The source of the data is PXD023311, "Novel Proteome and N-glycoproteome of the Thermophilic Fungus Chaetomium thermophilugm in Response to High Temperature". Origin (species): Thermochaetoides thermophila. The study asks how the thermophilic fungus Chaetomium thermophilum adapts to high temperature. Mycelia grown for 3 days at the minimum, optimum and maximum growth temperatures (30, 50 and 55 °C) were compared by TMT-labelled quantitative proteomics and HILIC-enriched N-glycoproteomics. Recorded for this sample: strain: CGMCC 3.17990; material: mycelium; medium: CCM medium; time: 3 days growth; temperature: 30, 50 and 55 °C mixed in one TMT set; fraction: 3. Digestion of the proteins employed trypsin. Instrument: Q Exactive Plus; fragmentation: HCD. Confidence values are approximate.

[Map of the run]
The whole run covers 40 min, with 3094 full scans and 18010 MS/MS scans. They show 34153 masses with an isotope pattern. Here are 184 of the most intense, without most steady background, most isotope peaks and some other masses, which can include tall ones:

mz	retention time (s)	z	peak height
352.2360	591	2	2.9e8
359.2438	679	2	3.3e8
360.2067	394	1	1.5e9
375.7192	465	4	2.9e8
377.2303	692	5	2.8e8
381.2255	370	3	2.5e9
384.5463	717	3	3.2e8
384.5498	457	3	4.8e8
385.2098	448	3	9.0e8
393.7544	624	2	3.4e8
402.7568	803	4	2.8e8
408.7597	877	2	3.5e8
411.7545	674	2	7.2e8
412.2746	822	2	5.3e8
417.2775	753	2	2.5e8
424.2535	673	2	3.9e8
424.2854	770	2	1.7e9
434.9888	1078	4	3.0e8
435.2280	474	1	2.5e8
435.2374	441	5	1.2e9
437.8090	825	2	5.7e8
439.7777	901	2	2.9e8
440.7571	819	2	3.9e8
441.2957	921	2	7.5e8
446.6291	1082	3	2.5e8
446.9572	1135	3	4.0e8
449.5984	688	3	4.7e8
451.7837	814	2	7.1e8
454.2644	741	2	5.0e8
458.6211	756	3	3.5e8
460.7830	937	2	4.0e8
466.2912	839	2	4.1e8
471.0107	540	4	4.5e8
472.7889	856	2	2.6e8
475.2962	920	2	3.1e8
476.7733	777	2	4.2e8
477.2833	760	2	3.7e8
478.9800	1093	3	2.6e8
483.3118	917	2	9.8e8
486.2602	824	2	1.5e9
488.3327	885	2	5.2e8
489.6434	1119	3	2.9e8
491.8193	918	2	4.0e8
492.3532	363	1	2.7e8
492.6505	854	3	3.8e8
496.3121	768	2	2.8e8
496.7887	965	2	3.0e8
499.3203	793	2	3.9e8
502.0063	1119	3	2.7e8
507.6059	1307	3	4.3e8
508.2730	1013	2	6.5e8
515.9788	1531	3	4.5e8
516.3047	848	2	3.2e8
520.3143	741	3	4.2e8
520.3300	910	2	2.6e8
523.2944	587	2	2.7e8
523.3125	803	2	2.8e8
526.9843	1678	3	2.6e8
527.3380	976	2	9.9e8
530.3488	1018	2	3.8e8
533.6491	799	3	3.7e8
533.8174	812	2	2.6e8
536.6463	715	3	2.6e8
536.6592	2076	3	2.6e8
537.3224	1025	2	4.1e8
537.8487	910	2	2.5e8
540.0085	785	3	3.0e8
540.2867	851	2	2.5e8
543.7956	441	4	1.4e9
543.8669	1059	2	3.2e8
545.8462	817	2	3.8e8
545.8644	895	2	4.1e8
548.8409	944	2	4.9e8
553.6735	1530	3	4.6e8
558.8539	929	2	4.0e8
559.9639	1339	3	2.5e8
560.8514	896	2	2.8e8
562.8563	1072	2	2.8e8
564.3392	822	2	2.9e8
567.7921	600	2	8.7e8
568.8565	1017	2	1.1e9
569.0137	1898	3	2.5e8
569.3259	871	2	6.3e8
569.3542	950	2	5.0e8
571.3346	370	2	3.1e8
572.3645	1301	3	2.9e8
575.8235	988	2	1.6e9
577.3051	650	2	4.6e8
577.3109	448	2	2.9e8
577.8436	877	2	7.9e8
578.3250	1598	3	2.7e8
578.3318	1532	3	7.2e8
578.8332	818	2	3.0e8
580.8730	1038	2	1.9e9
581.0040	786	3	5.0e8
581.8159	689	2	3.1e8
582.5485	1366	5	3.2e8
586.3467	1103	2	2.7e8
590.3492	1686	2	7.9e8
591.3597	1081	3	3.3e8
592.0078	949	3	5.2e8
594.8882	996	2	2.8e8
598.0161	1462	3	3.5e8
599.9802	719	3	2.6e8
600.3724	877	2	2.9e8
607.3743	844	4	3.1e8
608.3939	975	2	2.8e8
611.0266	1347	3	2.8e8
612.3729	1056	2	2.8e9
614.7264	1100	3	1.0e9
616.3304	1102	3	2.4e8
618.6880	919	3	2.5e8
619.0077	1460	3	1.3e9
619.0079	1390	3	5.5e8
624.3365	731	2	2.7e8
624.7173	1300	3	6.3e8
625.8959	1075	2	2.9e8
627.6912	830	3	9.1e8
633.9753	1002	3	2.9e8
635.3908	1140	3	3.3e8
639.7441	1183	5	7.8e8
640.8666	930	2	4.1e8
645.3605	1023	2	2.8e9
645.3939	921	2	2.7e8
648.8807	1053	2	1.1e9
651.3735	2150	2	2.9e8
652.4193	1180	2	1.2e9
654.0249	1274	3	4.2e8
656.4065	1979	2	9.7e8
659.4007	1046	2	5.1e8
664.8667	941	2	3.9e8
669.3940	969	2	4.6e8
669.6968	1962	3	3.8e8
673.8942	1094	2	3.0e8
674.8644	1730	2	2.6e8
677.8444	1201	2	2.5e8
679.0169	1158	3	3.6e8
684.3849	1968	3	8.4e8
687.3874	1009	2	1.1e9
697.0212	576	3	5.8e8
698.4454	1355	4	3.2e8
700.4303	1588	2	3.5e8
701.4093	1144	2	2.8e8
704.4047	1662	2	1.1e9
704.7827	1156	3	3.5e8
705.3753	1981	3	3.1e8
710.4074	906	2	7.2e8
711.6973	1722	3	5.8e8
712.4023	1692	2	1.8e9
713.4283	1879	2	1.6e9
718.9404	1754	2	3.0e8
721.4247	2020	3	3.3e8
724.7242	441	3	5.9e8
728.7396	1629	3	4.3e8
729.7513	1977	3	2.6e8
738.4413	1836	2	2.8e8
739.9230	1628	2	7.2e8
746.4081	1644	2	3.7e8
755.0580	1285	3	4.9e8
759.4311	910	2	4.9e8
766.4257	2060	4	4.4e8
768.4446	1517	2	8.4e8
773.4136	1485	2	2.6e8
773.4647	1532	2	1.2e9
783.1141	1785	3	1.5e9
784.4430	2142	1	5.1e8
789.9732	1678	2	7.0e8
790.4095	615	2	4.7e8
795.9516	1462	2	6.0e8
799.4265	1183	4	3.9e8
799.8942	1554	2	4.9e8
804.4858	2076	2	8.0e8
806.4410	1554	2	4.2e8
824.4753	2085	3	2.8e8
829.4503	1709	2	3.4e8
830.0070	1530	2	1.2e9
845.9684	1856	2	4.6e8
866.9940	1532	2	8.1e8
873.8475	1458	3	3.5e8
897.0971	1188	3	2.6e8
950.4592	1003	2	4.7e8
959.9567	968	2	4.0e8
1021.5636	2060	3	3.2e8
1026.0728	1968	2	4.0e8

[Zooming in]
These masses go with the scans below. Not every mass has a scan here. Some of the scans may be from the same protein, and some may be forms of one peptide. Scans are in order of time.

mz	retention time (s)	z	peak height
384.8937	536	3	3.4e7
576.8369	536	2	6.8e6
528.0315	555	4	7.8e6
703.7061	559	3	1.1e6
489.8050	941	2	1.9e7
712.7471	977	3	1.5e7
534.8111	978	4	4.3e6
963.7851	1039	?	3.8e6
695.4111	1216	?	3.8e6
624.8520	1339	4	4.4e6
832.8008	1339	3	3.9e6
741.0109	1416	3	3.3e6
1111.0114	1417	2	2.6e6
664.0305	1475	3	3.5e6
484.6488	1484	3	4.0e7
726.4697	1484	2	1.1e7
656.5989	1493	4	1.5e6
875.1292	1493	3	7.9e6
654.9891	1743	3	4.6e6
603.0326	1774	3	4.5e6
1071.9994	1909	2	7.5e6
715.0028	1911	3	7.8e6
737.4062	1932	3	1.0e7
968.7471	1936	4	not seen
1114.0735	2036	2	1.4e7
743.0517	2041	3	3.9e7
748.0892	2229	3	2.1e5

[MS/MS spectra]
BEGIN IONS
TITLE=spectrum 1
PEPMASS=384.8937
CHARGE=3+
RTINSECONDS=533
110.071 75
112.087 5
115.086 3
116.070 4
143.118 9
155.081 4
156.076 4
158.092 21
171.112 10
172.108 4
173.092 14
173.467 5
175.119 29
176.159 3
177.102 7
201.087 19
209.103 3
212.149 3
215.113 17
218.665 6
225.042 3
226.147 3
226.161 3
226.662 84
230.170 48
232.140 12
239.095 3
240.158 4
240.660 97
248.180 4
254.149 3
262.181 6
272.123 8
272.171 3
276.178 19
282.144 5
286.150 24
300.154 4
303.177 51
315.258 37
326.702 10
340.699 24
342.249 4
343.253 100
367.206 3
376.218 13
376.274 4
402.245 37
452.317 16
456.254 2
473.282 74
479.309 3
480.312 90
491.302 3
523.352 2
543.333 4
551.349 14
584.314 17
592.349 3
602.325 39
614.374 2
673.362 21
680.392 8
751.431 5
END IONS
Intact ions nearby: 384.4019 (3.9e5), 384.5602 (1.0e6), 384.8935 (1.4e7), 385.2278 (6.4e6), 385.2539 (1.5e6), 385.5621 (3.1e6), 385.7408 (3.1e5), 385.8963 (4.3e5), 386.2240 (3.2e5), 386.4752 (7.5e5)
Proposed peptide: (tmt)-IHAEAVAGR
Confidence: 0.99
Not ruled out: none
Annotation: {"y1": 175.119, "y2": 232.140, "y3": 303.177, "y4": 402.245, "y5": 473.282, "y6": 602.325, "y7": 673.362, "b1": 343.253, "b2": 480.312, "b2++": 240.660, "b3": 551.349, "b3++": 276.178, "b4": 680.392, "b4++": 340.699, "b5": 751.431, "b5++": 376.218, "y1-NH3": 158.092, "y2-NH3": 215.113, "y3-NH3": 286.150, "y5-NH3": 456.254, "y6-H2O": 584.314, "a1": 315.258, "a2": 452.317, "a3": 523.352, "internal AV-CO": 143.118, "internal AV": 171.112, "internal AE-CO": 173.092, "internal AE": 201.087, "internal HA": 209.103, "internal AEA": 272.123, "internal EAV-H2O": 282.144, "internal EAV": 300.154, "imm. H": 110.071, "imm. R-NH3": 112.087, "whole tag": 230.170}

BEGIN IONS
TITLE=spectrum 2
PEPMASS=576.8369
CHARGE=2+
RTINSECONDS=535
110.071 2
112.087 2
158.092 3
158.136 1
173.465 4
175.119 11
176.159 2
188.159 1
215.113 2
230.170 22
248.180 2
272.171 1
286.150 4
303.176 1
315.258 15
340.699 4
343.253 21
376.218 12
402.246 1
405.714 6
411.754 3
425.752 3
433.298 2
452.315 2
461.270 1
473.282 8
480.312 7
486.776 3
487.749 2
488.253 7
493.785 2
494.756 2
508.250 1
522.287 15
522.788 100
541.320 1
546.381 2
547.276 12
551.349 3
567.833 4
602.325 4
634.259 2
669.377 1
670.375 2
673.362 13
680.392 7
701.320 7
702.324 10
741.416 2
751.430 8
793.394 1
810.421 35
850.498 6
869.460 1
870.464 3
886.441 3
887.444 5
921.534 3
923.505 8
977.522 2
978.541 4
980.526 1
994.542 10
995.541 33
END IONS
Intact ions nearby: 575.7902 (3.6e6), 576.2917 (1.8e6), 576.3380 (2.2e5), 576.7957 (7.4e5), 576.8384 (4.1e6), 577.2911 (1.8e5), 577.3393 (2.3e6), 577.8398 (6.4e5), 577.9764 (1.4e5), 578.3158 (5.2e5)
The same neutral mass as scan 1, in a different charge state and at about the same time. The peaks in common include that scan's b5, b5++, y1, y3, y4, y5, y6 and y7.
Proposed peptide: (tmt)-IHAEAVAGR
Confidence: 0.99
Not ruled out: none
Annotation: {"y1": 175.119, "y3": 303.176, "y4": 402.246, "y5": 473.282, "y6": 602.325, "y7": 673.362, "y8": 810.421, "y8++": 405.714, "b1": 343.253, "b2": 480.312, "b3": 551.349, "b4": 680.392, "b4++": 340.699, "b5": 751.430, "b5++": 376.218, "b6": 850.498, "b6++": 425.752, "b7": 921.534, "b7++": 461.270, "y1-NH3": 158.092, "y2-NH3": 215.113, "y3-NH3": 286.150, "y8-NH3": 793.394, "a1": 315.258, "a2": 452.315, "prec-H2O++": 567.833, "imm. H": 110.071, "imm. R-NH3": 112.087, "whole tag": 230.170}

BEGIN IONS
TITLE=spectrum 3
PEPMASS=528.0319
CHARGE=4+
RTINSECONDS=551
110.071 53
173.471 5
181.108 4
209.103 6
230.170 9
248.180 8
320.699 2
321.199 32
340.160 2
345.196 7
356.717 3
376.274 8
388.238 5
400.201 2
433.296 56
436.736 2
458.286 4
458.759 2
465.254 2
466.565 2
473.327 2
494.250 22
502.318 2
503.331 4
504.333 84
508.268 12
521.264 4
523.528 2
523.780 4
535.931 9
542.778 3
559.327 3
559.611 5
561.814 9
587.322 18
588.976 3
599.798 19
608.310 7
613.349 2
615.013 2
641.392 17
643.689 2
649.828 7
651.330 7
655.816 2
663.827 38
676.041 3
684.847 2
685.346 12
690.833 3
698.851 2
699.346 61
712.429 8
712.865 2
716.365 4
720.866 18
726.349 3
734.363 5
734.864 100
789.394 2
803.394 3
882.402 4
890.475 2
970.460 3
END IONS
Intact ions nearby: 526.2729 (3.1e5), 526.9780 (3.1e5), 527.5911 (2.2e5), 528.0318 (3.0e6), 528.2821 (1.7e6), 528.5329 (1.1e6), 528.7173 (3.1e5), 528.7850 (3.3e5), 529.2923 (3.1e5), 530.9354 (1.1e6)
Proposed peptide: (tmt)-DLEERDPNQAAHAGK(tmt)
Confidence: 0.99
Not ruled out: none
Annotation: {"y1": 376.274, "y2": 433.296, "y3": 504.333, "y4": 641.392, "y4++": 321.199, "y5": 712.429, "y5++": 356.717, "y9++": 561.814, "y11+++": 465.254, "y12+++": 508.268, "y14+++": 588.976, "b1": 345.196, "b3": 587.322, "b4": 716.365, "b5++": 436.736, "b6++": 494.250, "b7++": 542.778, "b8++": 599.798, "b9++": 663.827, "b10++": 699.346, "b11++": 734.864, "b12++": 803.394, "b12+++": 535.931, "b13+++": 559.611, "b6-NH3": 970.460, "b10-NH3++": 690.833, "b11-NH3++": 726.349, "a3": 559.327, "prec-H2O++++": 523.528, "prec-NH3++++": 523.780, "internal AH-CO": 181.108, "internal AH": 209.103, "internal PNQ": 340.160, "imm. H": 110.071, "whole tag": 230.170}

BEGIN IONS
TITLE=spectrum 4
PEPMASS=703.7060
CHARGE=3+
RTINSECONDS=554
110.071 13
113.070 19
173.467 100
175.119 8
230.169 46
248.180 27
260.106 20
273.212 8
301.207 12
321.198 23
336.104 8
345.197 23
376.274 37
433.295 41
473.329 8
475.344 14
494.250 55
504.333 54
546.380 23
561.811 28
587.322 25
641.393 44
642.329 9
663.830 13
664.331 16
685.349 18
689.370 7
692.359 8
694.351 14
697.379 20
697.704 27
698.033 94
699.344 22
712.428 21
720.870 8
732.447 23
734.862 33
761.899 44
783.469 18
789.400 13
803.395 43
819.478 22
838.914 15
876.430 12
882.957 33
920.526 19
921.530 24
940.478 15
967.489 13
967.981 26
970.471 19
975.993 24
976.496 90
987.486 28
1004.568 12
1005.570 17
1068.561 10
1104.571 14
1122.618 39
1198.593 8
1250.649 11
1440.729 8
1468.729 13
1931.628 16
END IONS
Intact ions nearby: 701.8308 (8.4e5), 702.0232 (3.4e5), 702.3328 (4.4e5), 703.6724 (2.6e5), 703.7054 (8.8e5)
Same neutral mass as scan 3, in a different charge state and at about the same time. The peaks in common include scan 3's b12++, y1, y2, y3, y4, y4++, y5 and y9++.
Proposed peptide: (tmt)-DLEERDPNQAAHAGK(tmt)
Confidence: 0.99
Not ruled out: none
Annotation: {"y1": 376.274, "y2": 433.295, "y3": 504.333, "y4": 641.393, "y4++": 321.198, "y5": 712.428, "y6": 783.469, "y9": 1122.618, "y9++": 561.811, "y11++": 697.379, "y12++": 761.899, "y14++": 882.957, "b1": 345.197, "b3": 587.322, "b6": 987.486, "b6++": 494.250, "b8": 1198.593, "b9++": 663.830, "b10++": 699.344, "b11": 1468.729, "b11++": 734.862, "b12++": 803.395, "b13++": 838.914, "b6-NH3": 970.471, "a11": 1440.729, "prec-H2O+++": 697.704, "prec-NH3+++": 698.033, "imm. H": 110.071, "whole tag": 230.169, "b9++ M+1": 664.331}

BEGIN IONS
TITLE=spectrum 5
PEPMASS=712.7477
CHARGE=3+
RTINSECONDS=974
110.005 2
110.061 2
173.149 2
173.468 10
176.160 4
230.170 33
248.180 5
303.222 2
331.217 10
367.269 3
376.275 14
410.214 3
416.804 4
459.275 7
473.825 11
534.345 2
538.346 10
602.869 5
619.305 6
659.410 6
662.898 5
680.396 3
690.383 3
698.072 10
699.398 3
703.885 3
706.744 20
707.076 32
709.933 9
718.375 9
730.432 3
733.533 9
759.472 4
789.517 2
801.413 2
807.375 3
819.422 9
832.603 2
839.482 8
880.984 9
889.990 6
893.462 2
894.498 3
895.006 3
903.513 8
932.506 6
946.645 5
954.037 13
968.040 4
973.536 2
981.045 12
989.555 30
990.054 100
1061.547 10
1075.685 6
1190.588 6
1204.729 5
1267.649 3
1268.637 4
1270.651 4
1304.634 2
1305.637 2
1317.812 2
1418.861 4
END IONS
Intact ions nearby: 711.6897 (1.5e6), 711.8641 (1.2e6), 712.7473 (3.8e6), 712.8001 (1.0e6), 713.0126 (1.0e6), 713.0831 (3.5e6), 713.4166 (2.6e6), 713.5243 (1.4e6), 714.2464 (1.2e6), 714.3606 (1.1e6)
Proposed peptide: (tmt)-TQC(cam)VTLEENVK(tmt)K(tmt)
Confidence: 0.99
Not ruled out: none
Annotation: {"y1": 376.275, "y2": 733.533, "y2++": 367.269, "y3": 832.603, "y3++": 416.804, "y4": 946.645, "y4++": 473.825, "y5": 1075.685, "y5++": 538.346, "y6": 1204.729, "y6++": 602.869, "y7": 1317.812, "y7++": 659.410, "y8": 1418.861, "y8++": 709.933, "y9++": 759.472, "y10++": 839.482, "y11++": 903.513, "b1": 331.217, "b2": 459.275, "b3": 619.305, "b4": 718.375, "b5": 819.422, "b6": 932.506, "b7": 1061.547, "b8": 1190.588, "b9": 1304.634, "b11++": 880.984, "y11-NH3++": 895.006, "b5-H2O": 801.413, "a1": 303.222, "a4": 690.383, "prec-H2O+++": 706.744, "prec-NH3+++": 707.076, "whole tag": 230.170, "b9 M+1": 1305.637}

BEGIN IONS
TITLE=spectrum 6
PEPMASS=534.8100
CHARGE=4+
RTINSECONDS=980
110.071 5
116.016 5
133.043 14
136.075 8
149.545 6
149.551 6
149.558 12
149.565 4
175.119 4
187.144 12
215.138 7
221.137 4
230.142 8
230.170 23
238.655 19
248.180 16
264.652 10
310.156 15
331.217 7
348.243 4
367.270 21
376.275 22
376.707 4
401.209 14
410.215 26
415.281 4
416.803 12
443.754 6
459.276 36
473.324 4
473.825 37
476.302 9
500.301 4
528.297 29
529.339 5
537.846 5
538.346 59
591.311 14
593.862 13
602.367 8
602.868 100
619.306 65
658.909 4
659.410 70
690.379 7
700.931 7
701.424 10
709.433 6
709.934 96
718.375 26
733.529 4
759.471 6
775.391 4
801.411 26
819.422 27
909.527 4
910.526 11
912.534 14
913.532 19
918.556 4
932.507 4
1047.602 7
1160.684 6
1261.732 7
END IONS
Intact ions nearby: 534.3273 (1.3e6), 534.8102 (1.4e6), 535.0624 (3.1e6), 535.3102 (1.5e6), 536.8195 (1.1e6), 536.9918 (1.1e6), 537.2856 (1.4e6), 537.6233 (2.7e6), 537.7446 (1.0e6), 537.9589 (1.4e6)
Same neutral mass as scan 5, in a different charge state and at about the same time. Recurring here: that scan's y2++, y3++, y4++, y5++, y6++, y7++, y8++ and y9++.
Proposed peptide: (tmt)-TQC(cam)VTLEENVK(tmt)K(tmt)
Confidence: 0.99
Not ruled out: none
Annotation: {"y1": 376.275, "y2": 733.529, "y2++": 367.270, "y3++": 416.803, "y4++": 473.825, "y5++": 538.346, "y6++": 602.868, "y7++": 659.410, "y8++": 709.934, "y9++": 759.471, "b1": 331.217, "b2": 459.276, "b3": 619.306, "b4": 718.375, "b5": 819.422, "b6": 932.507, "y5-H2O++": 529.339, "y6-H2O++": 593.862, "y8-H2O++": 700.931, "y8-NH3++": 701.424, "b5-H2O": 801.411, "a3": 591.311, "a4": 690.379, "internal TL-CO": 187.144, "internal TL": 215.138, "imm. C(cam)": 133.043, "whole tag": 230.170}

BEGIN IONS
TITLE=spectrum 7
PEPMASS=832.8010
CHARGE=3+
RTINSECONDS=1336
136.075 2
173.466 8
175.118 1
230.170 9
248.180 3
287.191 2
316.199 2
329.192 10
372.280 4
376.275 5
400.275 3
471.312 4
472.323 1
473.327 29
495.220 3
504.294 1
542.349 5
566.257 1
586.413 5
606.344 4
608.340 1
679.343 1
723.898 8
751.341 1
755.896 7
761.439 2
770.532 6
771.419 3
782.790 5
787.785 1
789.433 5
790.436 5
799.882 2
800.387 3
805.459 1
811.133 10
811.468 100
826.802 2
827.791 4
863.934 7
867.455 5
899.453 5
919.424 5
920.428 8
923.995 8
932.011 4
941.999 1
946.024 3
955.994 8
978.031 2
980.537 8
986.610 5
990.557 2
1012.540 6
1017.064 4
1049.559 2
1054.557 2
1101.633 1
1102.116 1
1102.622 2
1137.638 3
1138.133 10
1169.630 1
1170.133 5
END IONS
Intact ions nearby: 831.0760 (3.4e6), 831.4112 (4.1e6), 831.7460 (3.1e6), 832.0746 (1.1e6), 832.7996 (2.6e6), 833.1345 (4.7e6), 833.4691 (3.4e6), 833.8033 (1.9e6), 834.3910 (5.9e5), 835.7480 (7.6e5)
Proposed peptide: (tmt)-GIAAPM(ox)ERPNIDTDAIIPK(tmt)
Confidence: 0.99
Not ruled out: none
Annotation: {"y1": 376.275, "y2": 473.327, "y3": 586.413, "y5": 770.532, "y7": 986.610, "y8": 1101.633, "y15++": 978.031, "b1": 287.191, "b2": 400.275, "b3": 471.312, "b4": 542.349, "b12++": 755.896, "b14++": 863.934, "b15++": 899.453, "b16++": 955.994, "b17++": 1012.540, "y15-CH4SO++": 946.024, "b8-NH3": 1054.557, "a2": 372.280, "prec-CH4SO+++": 811.468, "prec-H2O+++": 826.802, "whole tag": 230.170}

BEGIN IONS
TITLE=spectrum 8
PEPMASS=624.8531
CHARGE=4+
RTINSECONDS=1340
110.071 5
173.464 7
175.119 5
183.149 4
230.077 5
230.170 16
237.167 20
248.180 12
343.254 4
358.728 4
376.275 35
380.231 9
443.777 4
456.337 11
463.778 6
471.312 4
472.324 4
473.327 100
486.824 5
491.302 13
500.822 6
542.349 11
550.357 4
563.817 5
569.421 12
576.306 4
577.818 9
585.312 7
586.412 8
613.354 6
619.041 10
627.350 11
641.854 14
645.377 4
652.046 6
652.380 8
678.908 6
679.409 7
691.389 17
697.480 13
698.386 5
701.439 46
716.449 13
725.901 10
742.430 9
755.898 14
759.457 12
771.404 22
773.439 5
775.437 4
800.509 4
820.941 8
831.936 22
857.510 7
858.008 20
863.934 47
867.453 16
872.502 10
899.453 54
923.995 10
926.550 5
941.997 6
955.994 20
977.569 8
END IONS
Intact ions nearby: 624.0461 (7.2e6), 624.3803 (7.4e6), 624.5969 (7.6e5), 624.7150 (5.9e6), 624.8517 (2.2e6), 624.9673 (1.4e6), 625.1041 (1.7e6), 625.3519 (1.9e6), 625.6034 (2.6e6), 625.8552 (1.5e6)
The same neutral mass as scan 7, in a different charge state and at about the same time. Shared peaks include that scan's b4, b12++, b14++, b15++, b16++, y1, y2 and y3.
Proposed peptide: (tmt)-GIAAPM(ox)ERPNIDTDAIIPK(tmt)
Confidence: 0.99
Not ruled out: none
Annotation: {"y1": 376.275, "y2": 473.327, "y2++": 237.167, "y3": 586.412, "b3": 471.312, "b4": 542.349, "b11++": 698.386, "b12++": 755.898, "b14++": 863.934, "b15++": 899.453, "b16++": 955.994, "b9-NH3++": 576.306, "whole tag": 230.170}

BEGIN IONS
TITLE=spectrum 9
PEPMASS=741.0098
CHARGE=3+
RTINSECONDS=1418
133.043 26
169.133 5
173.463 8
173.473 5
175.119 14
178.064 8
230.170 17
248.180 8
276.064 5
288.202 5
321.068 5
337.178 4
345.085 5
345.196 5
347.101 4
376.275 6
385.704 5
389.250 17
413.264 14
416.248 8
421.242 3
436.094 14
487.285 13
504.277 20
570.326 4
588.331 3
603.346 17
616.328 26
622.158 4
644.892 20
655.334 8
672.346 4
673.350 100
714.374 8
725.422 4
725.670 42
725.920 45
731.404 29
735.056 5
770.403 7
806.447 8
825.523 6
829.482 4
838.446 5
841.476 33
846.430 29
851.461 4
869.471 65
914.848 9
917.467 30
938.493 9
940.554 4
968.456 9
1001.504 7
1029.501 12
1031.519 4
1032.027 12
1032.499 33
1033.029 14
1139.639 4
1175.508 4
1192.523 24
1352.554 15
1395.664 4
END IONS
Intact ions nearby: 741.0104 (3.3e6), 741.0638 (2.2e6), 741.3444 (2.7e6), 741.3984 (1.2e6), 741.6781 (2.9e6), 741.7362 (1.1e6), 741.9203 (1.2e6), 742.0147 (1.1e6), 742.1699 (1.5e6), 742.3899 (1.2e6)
Proposed peptide: (tmt)-WAEGPVC(cam)C(cam)DADQVDTLR
Confidence: 0.99
Not ruled out: none
Annotation: {"y1": 175.119, "y2": 288.202, "y3": 389.250, "y4": 504.277, "y5": 603.346, "y6": 731.404, "y7": 846.430, "y8": 917.467, "y9": 1032.499, "y10": 1192.523, "y11": 1352.554, "b1": 416.248, "b2": 487.285, "b3": 616.328, "b4": 673.350, "b5": 770.403, "b6": 869.471, "b7": 1029.501, "y6-NH3": 714.374, "y10-NH3": 1175.508, "b4-H2O": 655.334, "b6-H2O": 851.461, "a3": 588.331, "a6": 841.476, "a7": 1001.504, "internal C(cam)D": 276.064, "internal C(cam)C(cam)": 321.068, "internal C(cam)DA": 347.101, "internal C(cam)C(cam)D": 436.094, "imm. C(cam)": 133.043, "whole tag": 230.170}

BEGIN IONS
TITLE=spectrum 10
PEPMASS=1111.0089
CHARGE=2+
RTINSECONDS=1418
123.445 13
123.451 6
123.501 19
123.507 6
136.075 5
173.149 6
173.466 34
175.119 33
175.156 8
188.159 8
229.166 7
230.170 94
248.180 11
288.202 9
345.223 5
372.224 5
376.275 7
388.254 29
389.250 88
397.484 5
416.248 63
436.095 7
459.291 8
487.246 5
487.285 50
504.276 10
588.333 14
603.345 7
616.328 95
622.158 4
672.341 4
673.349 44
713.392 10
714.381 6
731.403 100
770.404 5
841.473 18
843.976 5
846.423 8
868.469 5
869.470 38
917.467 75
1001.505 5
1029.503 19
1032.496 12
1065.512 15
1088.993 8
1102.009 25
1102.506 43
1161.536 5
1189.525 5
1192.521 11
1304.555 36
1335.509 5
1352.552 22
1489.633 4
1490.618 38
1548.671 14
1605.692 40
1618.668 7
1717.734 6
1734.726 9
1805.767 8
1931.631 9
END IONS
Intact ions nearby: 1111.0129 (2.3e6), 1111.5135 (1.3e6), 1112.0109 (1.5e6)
Same neutral mass as scan 9, in a different charge state and at about the same time. Shared peaks include scan 9's y4, y5, y6, y7, y8, y9, y10 and y11.
Proposed peptide: (tmt)-WAEGPVC(cam)C(cam)DADQVDTLR
Confidence: 0.99
Not ruled out: none
Annotation: {"y1": 175.119, "y2": 288.202, "y3": 389.250, "y4": 504.276, "y5": 603.345, "y6": 731.403, "y7": 846.423, "y8": 917.467, "y9": 1032.496, "y10": 1192.521, "y11": 1352.552, "y13": 1548.671, "y14": 1605.692, "y15": 1734.726, "y16": 1805.767, "b1": 416.248, "b2": 487.285, "b3": 616.328, "b4": 673.349, "b5": 770.404, "b6": 869.470, "b7": 1029.503, "b8": 1189.525, "b9": 1304.555, "b11": 1490.618, "b12": 1618.668, "b13": 1717.734, "y3-NH3": 372.224, "y4-NH3": 487.246, "y6-H2O": 713.392, "y6-NH3": 714.381, "a1": 388.254, "a2": 459.291, "a3": 588.333, "a6": 841.473, "a7": 1001.505, "a8": 1161.536, "prec-H2O++": 1102.009, "prec-NH3++": 1102.506, "internal C(cam)C(cam)D": 436.095, "whole tag": 230.170}

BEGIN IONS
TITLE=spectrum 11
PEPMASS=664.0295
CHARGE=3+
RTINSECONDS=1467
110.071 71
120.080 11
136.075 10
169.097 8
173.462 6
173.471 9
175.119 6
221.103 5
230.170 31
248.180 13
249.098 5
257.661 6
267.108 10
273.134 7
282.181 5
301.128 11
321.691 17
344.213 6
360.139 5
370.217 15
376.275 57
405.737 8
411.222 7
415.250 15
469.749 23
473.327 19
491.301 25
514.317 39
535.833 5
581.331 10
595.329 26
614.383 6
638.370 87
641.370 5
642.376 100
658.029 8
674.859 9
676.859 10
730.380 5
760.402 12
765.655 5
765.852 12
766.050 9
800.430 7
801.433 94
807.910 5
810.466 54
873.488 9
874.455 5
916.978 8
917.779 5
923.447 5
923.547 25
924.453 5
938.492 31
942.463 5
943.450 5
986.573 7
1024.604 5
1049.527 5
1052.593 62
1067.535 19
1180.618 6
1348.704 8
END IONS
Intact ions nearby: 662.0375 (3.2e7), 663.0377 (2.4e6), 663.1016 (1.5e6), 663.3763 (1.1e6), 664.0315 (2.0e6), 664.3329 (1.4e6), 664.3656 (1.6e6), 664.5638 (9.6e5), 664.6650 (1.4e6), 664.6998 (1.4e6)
Proposed peptide: (tmt)-NAVQPAIEHYFDK(tmt)
Confidence: 0.99
Not ruled out: none
Annotation: {"y1": 376.275, "y2": 491.301, "y3": 638.370, "y4": 801.433, "y5": 938.492, "y5++": 469.749, "y6": 1067.535, "y7": 1180.618, "y9": 1348.704, "y9++": 674.859, "b1": 344.213, "b2": 415.250, "b3": 514.317, "b4": 642.376, "b6": 810.466, "b7": 923.547, "b8": 1052.593, "b9++": 595.329, "b10++": 676.859, "b12++": 807.910, "y6-H2O": 1049.527, "y10-NH3++": 730.380, "a4": 614.383, "prec-H2O+++": 658.029, "internal PA": 169.097, "internal EH-H2O": 249.098, "internal EH": 267.108, "internal HY-CO": 273.134, "internal PAI": 282.181, "internal HY": 301.128, "internal PAIE": 411.222, "imm. H": 110.071, "imm. F": 120.080, "imm. Y": 136.075, "whole tag": 230.170}

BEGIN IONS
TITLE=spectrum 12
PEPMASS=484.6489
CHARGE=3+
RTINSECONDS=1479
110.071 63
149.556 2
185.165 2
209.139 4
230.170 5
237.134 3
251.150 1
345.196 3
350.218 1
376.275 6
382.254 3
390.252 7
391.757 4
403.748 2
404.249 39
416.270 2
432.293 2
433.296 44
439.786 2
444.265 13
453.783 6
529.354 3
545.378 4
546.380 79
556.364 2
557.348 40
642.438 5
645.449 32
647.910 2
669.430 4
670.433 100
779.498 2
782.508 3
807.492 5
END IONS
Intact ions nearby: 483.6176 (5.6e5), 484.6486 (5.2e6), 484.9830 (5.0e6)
Proposed peptide: (tmt)-DVILHVIGK(tmt)
Confidence: 0.99
Not ruled out: none
Annotation: {"y1": 376.275, "y2": 433.296, "y3": 546.380, "y4": 645.449, "y5": 782.508, "y5++": 391.757, "b1": 345.196, "b2": 444.265, "b3": 557.348, "b4": 670.433, "b5": 807.492, "b5++": 404.249, "b6++": 453.783, "y6-NH3++": 439.786, "a2": 416.270, "a3": 529.354, "a4": 642.438, "a5": 779.498, "internal HV-CO": 209.139, "internal HV": 237.134, "internal LH": 251.150, "internal LHV": 350.218, "imm. H": 110.071, "whole tag": 230.170}

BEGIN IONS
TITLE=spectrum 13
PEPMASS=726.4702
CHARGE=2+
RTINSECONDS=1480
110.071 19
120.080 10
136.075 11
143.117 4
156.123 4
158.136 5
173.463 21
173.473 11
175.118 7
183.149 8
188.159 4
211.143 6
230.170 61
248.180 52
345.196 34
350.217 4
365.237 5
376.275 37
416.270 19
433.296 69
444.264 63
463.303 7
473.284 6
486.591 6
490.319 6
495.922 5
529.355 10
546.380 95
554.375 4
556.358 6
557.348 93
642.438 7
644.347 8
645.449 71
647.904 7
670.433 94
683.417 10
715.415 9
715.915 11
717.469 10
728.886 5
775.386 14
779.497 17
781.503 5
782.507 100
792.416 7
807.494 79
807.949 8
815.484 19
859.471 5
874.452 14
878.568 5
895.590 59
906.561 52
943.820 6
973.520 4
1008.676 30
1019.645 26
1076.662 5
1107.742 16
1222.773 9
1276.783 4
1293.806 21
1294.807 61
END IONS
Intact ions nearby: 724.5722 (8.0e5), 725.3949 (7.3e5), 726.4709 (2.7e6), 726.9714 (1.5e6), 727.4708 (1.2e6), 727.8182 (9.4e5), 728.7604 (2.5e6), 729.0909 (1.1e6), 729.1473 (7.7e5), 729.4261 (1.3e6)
Same neutral mass as scan 12, in a different charge state and at about the same time. Shared peaks include that scan's b3, b4, b5, y1, y2, y3, y4 and y5.
Proposed peptide: (tmt)-DVILHVIGK(tmt)
Confidence: 0.99
Not ruled out: none
Annotation: {"y1": 376.275, "y2": 433.296, "y3": 546.380, "y4": 645.449, "y5": 782.507, "y6": 895.590, "y7": 1008.676, "y8": 1107.742, "y8++": 554.375, "b1": 345.196, "b2": 444.264, "b3": 557.348, "b4": 670.433, "b5": 807.494, "b6": 906.561, "b7": 1019.645, "b8": 1076.662, "y6-NH3": 878.568, "a2": 416.270, "a3": 529.355, "a4": 642.438, "a5": 779.497, "prec-H2O++": 717.469, "internal LHV": 350.217, "internal VILH": 463.303, "imm. H": 110.071, "whole tag": 230.170}

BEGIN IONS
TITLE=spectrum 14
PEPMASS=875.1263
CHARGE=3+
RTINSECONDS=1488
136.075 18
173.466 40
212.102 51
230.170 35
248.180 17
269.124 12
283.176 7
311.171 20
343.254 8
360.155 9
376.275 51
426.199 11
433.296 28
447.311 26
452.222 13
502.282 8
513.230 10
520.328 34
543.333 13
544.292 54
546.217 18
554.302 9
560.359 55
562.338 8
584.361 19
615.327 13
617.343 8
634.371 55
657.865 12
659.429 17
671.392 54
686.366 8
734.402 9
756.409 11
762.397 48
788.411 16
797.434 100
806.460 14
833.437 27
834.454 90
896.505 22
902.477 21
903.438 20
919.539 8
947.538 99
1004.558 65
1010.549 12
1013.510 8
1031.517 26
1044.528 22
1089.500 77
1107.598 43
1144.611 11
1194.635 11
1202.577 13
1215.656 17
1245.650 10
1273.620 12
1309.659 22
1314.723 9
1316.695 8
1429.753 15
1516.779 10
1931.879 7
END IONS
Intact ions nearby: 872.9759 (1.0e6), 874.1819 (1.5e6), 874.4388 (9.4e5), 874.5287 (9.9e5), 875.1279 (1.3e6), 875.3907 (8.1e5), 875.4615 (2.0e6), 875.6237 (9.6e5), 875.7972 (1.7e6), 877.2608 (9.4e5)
Proposed peptide: (tmt)-IAEQYLGPNVDSPNVYNSGK(tmt)
Confidence: 0.99
Not ruled out: none
Annotation: {"y1": 376.275, "y2": 433.296, "y3": 520.328, "y4": 634.371, "y5": 797.434, "y6": 896.505, "y7": 1010.549, "y8": 1107.598, "y8++": 554.302, "y9": 1194.635, "y10": 1309.659, "b1": 343.254, "b3": 543.333, "b4": 671.392, "b5": 834.454, "b6": 947.538, "b7": 1004.558, "b9": 1215.656, "b10": 1314.723, "b11": 1429.753, "b12": 1516.779, "y4-NH3": 617.343, "a5": 806.460, "a6": 919.539, "internal PN": 212.102, "internal GPN": 269.124, "internal PNV": 311.171, "internal PNVD": 426.199, "internal PNVDS": 513.230, "imm. Y": 136.075, "whole tag": 230.170}

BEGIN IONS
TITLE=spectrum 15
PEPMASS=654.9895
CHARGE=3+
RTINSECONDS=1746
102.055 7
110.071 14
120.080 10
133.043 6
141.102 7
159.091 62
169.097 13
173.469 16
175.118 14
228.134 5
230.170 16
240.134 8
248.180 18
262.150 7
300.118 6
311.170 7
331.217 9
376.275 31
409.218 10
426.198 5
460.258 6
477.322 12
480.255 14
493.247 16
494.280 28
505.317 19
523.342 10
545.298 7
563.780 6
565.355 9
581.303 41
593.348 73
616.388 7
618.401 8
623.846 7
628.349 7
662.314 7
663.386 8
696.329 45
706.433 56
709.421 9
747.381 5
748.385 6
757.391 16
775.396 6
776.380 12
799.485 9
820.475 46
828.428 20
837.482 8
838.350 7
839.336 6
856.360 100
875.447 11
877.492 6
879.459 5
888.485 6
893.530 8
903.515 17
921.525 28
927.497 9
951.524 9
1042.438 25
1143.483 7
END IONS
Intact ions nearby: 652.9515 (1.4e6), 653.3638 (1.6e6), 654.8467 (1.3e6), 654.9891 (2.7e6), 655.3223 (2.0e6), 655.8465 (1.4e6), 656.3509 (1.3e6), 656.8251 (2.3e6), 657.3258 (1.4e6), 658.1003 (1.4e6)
Proposed peptide: (tmt)-TYVLNTWC(cam)DTAFSR
Confidence: 0.99
Not ruled out: none
Annotation: {"y1": 175.118, "y2": 262.150, "y3": 409.218, "y4": 480.255, "y5": 581.303, "y6": 696.329, "y7": 856.360, "y8": 1042.438, "y9": 1143.483, "b1": 331.217, "b2": 494.280, "b3": 593.348, "b4": 706.433, "b5": 820.475, "b6": 921.525, "y7-H2O": 838.350, "y7-NH3": 839.336, "b6-H2O": 903.515, "a3": 565.355, "a6": 893.530, "internal LN": 228.134, "imm. F": 120.080, "imm. C(cam)": 133.043, "imm. W": 159.091, "whole tag": 230.170}

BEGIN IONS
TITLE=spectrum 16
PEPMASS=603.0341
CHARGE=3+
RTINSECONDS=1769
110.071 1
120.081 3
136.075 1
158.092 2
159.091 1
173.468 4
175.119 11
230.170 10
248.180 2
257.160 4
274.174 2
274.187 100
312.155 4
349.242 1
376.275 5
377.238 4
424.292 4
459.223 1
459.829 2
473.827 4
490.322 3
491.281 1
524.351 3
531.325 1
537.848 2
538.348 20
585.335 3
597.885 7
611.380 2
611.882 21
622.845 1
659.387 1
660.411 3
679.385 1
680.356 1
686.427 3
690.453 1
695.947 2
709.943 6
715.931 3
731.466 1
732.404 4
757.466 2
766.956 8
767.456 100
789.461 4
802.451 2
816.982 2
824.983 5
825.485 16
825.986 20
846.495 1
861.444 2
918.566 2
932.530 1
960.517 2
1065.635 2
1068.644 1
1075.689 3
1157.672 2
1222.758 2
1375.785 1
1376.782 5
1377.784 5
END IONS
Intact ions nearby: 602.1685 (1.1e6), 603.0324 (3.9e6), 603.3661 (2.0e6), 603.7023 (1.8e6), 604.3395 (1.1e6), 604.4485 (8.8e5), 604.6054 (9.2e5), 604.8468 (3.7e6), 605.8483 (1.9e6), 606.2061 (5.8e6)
Proposed peptide: (tmt)-FLK(tmt)VEFPVDVR
Confidence: 0.99
Not ruled out: none
Annotation: {"y1": 175.119, "y2": 274.187, "y5": 585.335, "y6": 732.404, "y7": 861.444, "y8": 960.517, "y9++": 659.387, "y10++": 715.931, "b1": 377.238, "b2": 490.322, "b3++": 424.292, "b4++": 473.827, "b5": 1075.689, "b5++": 538.348, "b6": 1222.758, "b6++": 611.882, "b7++": 660.411, "b8++": 709.943, "b9++": 767.456, "y1-NH3": 158.092, "y2-NH3": 257.160, "a1": 349.242, "internal PVD": 312.155, "internal FPVD": 459.223, "imm. F": 120.081, "whole tag": 230.170}

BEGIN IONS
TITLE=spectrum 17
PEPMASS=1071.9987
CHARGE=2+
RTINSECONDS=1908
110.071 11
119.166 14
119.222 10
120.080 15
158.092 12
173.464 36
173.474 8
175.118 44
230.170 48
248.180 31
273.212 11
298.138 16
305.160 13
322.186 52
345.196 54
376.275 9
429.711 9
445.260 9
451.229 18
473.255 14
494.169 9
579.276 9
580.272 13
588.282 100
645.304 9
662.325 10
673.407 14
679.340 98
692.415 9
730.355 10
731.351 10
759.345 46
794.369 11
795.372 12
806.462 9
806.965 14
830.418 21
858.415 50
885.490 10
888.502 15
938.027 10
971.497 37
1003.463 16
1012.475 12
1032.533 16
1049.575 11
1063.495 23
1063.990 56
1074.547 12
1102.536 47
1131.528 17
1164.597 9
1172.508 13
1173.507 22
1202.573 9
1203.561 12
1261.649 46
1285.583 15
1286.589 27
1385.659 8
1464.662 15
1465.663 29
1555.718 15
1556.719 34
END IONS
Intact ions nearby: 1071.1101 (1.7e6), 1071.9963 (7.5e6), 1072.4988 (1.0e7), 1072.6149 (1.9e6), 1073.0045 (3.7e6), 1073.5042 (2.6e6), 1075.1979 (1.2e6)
Proposed peptide: (tmt)-DQDGNVLC(cam)AFDVEEFR
Confidence: 0.99
Not ruled out: none
Annotation: {"y1": 175.118, "y2": 322.186, "y3": 451.229, "y4": 580.272, "y5": 679.340, "y6": 794.369, "y8": 1012.475, "y9": 1172.508, "y10": 1285.583, "y13": 1555.718, "b1": 345.196, "b2": 473.255, "b3": 588.282, "b4": 645.304, "b5": 759.345, "b6": 858.415, "b7": 971.497, "b8": 1131.528, "b9": 1202.573, "b11": 1464.662, "y1-NH3": 158.092, "y2-NH3": 305.160, "a2": 445.260, "a5": 731.351, "a6": 830.418, "prec-NH3++": 1063.495, "internal C(cam)AFD": 494.169, "imm. F": 120.080, "whole tag": 230.170, "y6 M+1": 795.372, "prec-NH3++ M+1": 1063.990}

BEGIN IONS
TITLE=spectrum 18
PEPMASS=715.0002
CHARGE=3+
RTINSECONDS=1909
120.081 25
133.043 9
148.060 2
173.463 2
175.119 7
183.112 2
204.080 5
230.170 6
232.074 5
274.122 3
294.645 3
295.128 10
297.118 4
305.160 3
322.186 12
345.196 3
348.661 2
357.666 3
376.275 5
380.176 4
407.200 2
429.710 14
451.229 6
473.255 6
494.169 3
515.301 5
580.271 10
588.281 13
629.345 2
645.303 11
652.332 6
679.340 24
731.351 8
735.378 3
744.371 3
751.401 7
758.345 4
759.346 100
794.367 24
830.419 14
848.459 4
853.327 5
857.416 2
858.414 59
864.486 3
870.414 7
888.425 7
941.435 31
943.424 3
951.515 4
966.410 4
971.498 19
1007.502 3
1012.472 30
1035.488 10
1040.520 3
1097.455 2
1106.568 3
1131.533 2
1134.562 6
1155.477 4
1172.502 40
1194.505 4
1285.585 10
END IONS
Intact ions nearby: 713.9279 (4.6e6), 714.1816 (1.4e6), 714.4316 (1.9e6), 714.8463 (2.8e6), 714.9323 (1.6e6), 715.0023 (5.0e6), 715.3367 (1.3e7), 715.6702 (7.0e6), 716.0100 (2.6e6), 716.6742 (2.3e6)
The same neutral mass as scan 17, at another charge and at about the same time. Shared peaks include that scan's y2, y3, y4, y5, y6, y8, y9 and y10.
Proposed peptide: (tmt)-DQDGNVLC(cam)AFDVEEFR
Confidence: 0.99
Not ruled out: none
Annotation: {"y1": 175.119, "y2": 322.186, "y3": 451.229, "y4": 580.271, "y5": 679.340, "y6": 794.367, "y7": 941.435, "y8": 1012.472, "y9": 1172.502, "y10": 1285.585, "b1": 345.196, "b2": 473.255, "b3": 588.281, "b4": 645.303, "b5": 759.346, "b6": 858.414, "b7": 971.498, "b8": 1131.533, "y2-NH3": 305.160, "y9-NH3": 1155.477, "a5": 731.351, "a6": 830.419, "internal C(cam)A-CO": 204.080, "internal C(cam)A": 232.074, "internal LC(cam)": 274.122, "internal C(cam)AFD": 494.169, "imm. F": 120.081, "imm. C(cam)": 133.043, "whole tag": 230.170}

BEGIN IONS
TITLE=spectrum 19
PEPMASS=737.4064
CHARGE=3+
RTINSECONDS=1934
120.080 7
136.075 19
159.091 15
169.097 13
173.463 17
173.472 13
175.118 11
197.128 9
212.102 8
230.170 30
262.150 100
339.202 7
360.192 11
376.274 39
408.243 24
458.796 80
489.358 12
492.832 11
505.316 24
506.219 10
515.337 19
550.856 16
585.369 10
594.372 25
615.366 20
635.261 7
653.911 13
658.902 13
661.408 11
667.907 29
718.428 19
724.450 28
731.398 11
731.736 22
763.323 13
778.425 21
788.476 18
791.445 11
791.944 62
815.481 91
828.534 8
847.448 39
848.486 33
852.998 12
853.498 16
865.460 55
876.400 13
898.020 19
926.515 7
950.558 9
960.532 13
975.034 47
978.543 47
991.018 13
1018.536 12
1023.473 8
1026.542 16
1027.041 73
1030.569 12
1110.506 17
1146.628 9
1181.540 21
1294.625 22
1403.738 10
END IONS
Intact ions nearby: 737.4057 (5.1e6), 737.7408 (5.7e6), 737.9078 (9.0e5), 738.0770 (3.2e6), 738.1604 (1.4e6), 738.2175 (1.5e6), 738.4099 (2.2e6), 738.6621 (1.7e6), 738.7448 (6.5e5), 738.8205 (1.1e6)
Proposed peptide: (tmt)-TLK(tmt)DIASFIQEEDSR
Confidence: 0.99
Not ruled out: none
Annotation: {"y1": 175.118, "y2": 262.150, "y4": 506.219, "y5": 635.261, "y6": 763.323, "y7": 876.400, "y8": 1023.473, "y9": 1110.506, "y10": 1181.540, "y11": 1294.625, "b4++": 458.796, "b5++": 515.337, "b6++": 550.856, "b7++": 594.372, "b8++": 667.907, "b9++": 724.450, "b10++": 788.476, "b11++": 852.998, "b13++": 975.034, "b7-H2O++": 585.369, "b8-H2O++": 658.902, "prec-H2O+++": 731.398, "prec-NH3+++": 731.736, "imm. F": 120.080, "whole tag": 230.170, "b11++ M+1": 853.498}

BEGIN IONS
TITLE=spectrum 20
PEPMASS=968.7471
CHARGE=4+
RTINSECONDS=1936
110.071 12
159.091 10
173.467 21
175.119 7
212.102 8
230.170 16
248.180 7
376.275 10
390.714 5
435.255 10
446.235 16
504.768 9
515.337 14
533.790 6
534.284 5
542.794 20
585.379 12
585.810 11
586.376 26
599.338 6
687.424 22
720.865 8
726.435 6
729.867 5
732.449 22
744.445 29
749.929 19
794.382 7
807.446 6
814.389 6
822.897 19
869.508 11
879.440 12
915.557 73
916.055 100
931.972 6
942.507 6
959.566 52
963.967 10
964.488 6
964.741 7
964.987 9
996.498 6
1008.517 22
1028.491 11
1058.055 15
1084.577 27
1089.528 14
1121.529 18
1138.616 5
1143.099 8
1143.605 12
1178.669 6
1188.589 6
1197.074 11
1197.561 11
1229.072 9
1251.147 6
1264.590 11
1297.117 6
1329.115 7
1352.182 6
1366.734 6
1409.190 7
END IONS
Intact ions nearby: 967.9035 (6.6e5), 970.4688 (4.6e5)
Proposed peptide: (tmt)-LLEFHWDSNSEGLVWSEDGK(tmt)PLQGLTGGGER
Confidence: 0.99
Not ruled out: none
Annotation: {"y1": 175.119, "y11": 1084.577, "y11++": 542.794, "y13++": 749.929, "y14++": 807.446, "y17++": 1008.517, "y18++": 1058.055, "y20++": 1143.099, "y22++": 1251.147, "y25++": 1409.190, "b3": 585.379, "b4": 732.449, "b5": 869.508, "b5++": 435.255, "b7++": 585.810, "b10++": 729.867, "b11++": 794.382, "b12++": 822.897, "b13++": 879.440, "y11-H2O++": 533.790, "y11-NH3++": 534.284, "b10-H2O++": 720.865, "b12-NH3++": 814.389, "b17-NH3++": 1121.529, "prec-NH3++++": 964.488, "imm. H": 110.071, "imm. W": 159.091, "whole tag": 230.170, "prec-NH3++++ M+1": 964.741, "prec-NH3++++ M+2": 964.987, "y20++ M+1": 1143.605}

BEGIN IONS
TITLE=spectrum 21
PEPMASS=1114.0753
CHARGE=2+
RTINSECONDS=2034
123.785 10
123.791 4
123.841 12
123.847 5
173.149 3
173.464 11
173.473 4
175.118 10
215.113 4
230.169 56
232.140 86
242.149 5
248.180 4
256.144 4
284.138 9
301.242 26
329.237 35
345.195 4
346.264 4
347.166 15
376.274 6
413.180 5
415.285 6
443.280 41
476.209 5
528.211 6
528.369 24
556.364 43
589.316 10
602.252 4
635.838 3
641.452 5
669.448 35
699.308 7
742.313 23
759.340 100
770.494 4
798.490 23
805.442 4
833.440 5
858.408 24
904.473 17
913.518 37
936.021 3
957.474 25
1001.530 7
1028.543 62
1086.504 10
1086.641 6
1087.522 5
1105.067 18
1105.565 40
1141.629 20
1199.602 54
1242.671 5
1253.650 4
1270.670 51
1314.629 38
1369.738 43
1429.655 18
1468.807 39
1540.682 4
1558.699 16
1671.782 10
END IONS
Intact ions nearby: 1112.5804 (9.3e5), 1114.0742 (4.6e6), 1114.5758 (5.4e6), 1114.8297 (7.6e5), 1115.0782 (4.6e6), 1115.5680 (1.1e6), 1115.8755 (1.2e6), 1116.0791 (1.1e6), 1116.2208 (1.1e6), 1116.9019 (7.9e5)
Proposed peptide: (tmt)-VNLLEDDLEVVPWEN(deam)GR
Confidence: 0.99
Not ruled out: none
Annotation: {"y1": 175.118, "y2": 232.140, "y3": 347.166, "y4": 476.209, "y6": 759.340, "y7": 858.408, "y8": 957.474, "y10": 1199.602, "y11": 1314.629, "y12": 1429.655, "y13": 1558.699, "y14": 1671.782, "b1": 329.237, "b2": 443.280, "b3": 556.364, "b4": 669.448, "b5": 798.490, "b6": 913.518, "b7": 1028.543, "b8": 1141.629, "b9": 1270.670, "b10": 1369.738, "b11": 1468.807, "y2-NH3": 215.113, "y6-NH3": 742.313, "y13-H2O": 1540.682, "b9-NH3": 1253.650, "a1": 301.242, "a2": 415.285, "a3": 528.369, "a4": 641.452, "a5": 770.494, "a9": 1242.671, "prec-H2O++": 1105.067, "prec-NH3++": 1105.565, "internal PW-CO": 256.144, "internal PW": 284.138, "internal PWE": 413.180, "internal PWEN(deam)": 528.211, "whole tag": 230.169}

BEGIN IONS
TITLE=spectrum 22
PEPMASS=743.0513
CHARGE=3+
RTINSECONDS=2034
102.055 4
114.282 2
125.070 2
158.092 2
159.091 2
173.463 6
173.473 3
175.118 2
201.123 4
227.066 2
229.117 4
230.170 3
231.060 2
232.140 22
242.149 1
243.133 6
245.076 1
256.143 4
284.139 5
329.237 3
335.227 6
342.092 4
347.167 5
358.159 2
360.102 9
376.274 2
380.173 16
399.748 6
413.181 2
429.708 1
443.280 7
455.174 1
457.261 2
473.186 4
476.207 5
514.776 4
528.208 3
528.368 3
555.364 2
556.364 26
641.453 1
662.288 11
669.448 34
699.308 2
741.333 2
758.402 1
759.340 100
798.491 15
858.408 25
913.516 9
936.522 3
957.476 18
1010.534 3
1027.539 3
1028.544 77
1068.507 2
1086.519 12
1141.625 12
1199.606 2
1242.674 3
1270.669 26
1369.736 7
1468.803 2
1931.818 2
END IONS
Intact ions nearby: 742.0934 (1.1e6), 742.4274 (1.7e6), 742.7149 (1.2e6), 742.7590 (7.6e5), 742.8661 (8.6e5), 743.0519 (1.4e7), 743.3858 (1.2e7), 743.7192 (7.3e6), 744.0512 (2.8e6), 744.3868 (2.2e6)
Same neutral mass as scan 21, in a different charge state and at about the same time. Recurring here: that scan's y1, y2, y3, y4, y6, y7, y8 and y10.
Proposed peptide: (tmt)-VNLLEDDLEVVPWEN(deam)GR
Confidence: 0.99
Not ruled out: none
Annotation: {"y1": 175.118, "y2": 232.140, "y3": 347.167, "y4": 476.207, "y5": 662.288, "y6": 759.340, "y6++": 380.173, "y7": 858.408, "y7++": 429.708, "y8": 957.476, "y9": 1086.519, "y10": 1199.606, "b1": 329.237, "b2": 443.280, "b3": 556.364, "b4": 669.448, "b5": 798.491, "b6": 913.516, "b7": 1028.544, "b8": 1141.625, "b9": 1270.669, "b10": 1369.736, "b11": 1468.803, "y1-NH3": 158.092, "y6-H2O": 741.333, "y9-H2O": 1068.507, "b7-H2O": 1010.534, "a3": 528.368, "a4": 641.453, "a9": 1242.674, "internal DL-CO": 201.123, "internal ED-H2O": 227.066, "internal DL": 229.117, "internal DD": 231.060, "internal LE": 243.133, "internal ED": 245.076, "internal PW-CO": 256.143, "internal PW": 284.139, "internal EDD-H2O": 342.092, "internal LED": 358.159, "internal EDD": 360.102, "internal PWE": 413.181, "internal LEDD": 473.186, "internal PWEN(deam)": 528.208, "imm. E": 102.055, "imm. W": 159.091, "whole tag": 230.170}

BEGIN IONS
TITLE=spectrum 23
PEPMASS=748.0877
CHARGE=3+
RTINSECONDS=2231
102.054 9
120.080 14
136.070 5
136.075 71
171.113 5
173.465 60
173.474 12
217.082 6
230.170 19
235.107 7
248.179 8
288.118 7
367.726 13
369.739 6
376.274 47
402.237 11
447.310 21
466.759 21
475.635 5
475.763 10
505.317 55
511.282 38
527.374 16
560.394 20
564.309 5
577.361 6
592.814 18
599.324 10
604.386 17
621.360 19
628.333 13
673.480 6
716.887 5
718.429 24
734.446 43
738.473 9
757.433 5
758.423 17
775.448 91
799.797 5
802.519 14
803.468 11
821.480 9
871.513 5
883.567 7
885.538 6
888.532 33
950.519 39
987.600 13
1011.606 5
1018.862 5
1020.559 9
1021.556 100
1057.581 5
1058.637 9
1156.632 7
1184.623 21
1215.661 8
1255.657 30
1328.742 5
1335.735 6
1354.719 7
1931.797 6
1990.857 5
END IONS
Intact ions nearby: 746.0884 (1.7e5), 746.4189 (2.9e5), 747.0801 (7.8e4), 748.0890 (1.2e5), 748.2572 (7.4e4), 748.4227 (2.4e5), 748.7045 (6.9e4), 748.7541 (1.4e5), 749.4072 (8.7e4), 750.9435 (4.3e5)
Proposed peptide: (tmt)-FMLISEAYAVLGNVEK(tmt)
Confidence: 0.99
Not ruled out: none
Annotation: {"y1": 376.274, "y2": 505.317, "y3": 604.386, "y4": 718.429, "y5": 775.448, "y6": 888.532, "y7": 987.600, "y8": 1058.637, "b3": 621.360, "b4": 734.446, "b5": 821.480, "b6": 950.519, "b7": 1021.556, "b8": 1184.623, "b9": 1255.657, "b10": 1354.719, "y5-H2O": 757.433, "y5-NH3": 758.423, "y6-NH3": 871.513, "b5-H2O": 803.468, "internal AV": 171.113, "internal SE": 217.082, "internal AY": 235.107, "internal SEA": 288.118, "imm. E": 102.054, "imm. F": 120.080, "imm. Y": 136.075, "whole tag": 230.170}

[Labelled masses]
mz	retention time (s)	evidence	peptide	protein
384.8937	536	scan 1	(tmt)-IHAEAVAGR	3-isopropylmalate dehydratase (G0S3Q4)
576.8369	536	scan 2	(tmt)-IHAEAVAGR	3-isopropylmalate dehydratase (G0S3Q4)
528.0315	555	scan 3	(tmt)-DLEERDPNQAAHAGK(tmt)	ADP-ribosylation factor GTPase-activating protein (G0SBP6)
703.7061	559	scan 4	(tmt)-DLEERDPNQAAHAGK(tmt)	ADP-ribosylation factor GTPase-activating protein (G0SBP6)
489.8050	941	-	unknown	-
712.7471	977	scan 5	(tmt)-TQC(cam)VTLEENVK(tmt)K(tmt)	3-isopropylmalate dehydratase (G0S3Q4)
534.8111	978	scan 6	(tmt)-TQC(cam)VTLEENVK(tmt)K(tmt)	3-isopropylmalate dehydratase (G0S3Q4)
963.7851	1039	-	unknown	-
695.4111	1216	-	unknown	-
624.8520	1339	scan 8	(tmt)-GIAAPM(ox)ERPNIDTDAIIPK(tmt)	3-isopropylmalate dehydratase (G0S3Q4)
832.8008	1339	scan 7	(tmt)-GIAAPM(ox)ERPNIDTDAIIPK(tmt)	3-isopropylmalate dehydratase (G0S3Q4)
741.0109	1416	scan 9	(tmt)-WAEGPVC(cam)C(cam)DADQVDTLR	Hedgehog receptor-like protein (G0SAS3)
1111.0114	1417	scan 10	(tmt)-WAEGPVC(cam)C(cam)DADQVDTLR	Hedgehog receptor-like protein (G0SAS3)
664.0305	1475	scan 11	(tmt)-NAVQPAIEHYFDK(tmt)	ADP-ribosylation factor GTPase-activating protein (G0SBP6)
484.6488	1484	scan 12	(tmt)-DVILHVIGK(tmt)	3-isopropylmalate dehydratase (G0S3Q4)
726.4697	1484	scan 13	(tmt)-DVILHVIGK(tmt)	3-isopropylmalate dehydratase (G0S3Q4)
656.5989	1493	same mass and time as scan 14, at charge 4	(tmt)-IAEQYLGPNVDSPNVYNSGK(tmt)	Alpha-mannosidase (G0SGP6)
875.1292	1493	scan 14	(tmt)-IAEQYLGPNVDSPNVYNSGK(tmt)	Alpha-mannosidase (G0SGP6)
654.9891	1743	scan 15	(tmt)-TYVLNTWC(cam)DTAFSR	Hedgehog receptor-like protein (G0SAS3)
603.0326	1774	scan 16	(tmt)-FLK(tmt)VEFPVDVR	Alpha-mannosidase (G0SGP6)
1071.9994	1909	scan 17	(tmt)-DQDGNVLC(cam)AFDVEEFR	3-isopropylmalate dehydratase (G0S3Q4)
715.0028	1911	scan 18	(tmt)-DQDGNVLC(cam)AFDVEEFR	3-isopropylmalate dehydratase (G0S3Q4)
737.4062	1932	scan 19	(tmt)-TLK(tmt)DIASFIQEEDSR	3-isopropylmalate dehydratase (G0S3Q4)
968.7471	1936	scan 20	(tmt)-LLEFHWDSNSEGLVWSEDGK(tmt)PLQGLTGGGER	Alpha-mannosidase (G0SGP6)
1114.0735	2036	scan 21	(tmt)-VNLLEDDLEVVPWEN(deam)GR	Alpha-mannosidase (G0SGP6)
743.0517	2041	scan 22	(tmt)-VNLLEDDLEVVPWEN(deam)GR	Alpha-mannosidase (G0SGP6)
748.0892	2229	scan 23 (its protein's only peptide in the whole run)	(tmt)-FMLISEAYAVLGNVEK(tmt)	J domain-containing protein (G0SEB0) (rests on one peptide)

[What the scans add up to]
- Scans 1, 2, 5, 6, 7, 8, 12, 13, 17, 18 and 19: 6 peptides of 3-isopropylmalate dehydratase (CTHT_0030240, G0S3Q4, Chaetomium thermophilum). These scans cover residues 78-104, 194-202, 553-571, 675-683 and 696-711 of its 783 residues.
- Scans 3, 4 and 11: 2 peptides of ADP-ribosylation factor GTPase-activating protein (CTHT_0054320, G0SBP6, Chaetomium thermophilum). These scans cover residues 303-315 and 550-564 of its 1058 residues.
- Scans 9, 10 and 15: 2 peptides of Hedgehog receptor-like protein (CTHT_0043300, G0SAS3, Chaetomium thermophilum). These scans cover residues 86-102 and 341-354 of its 1313 residues.
- Scans 14, 16, 20, 21 and 22: 4 peptides of Alpha-mannosidase (CTHT_0067100, G0SGP6, Chaetomium thermophilum). These scans cover residues 121-151, 262-281, 842-852 and 1045-1061 of its 1079 residues.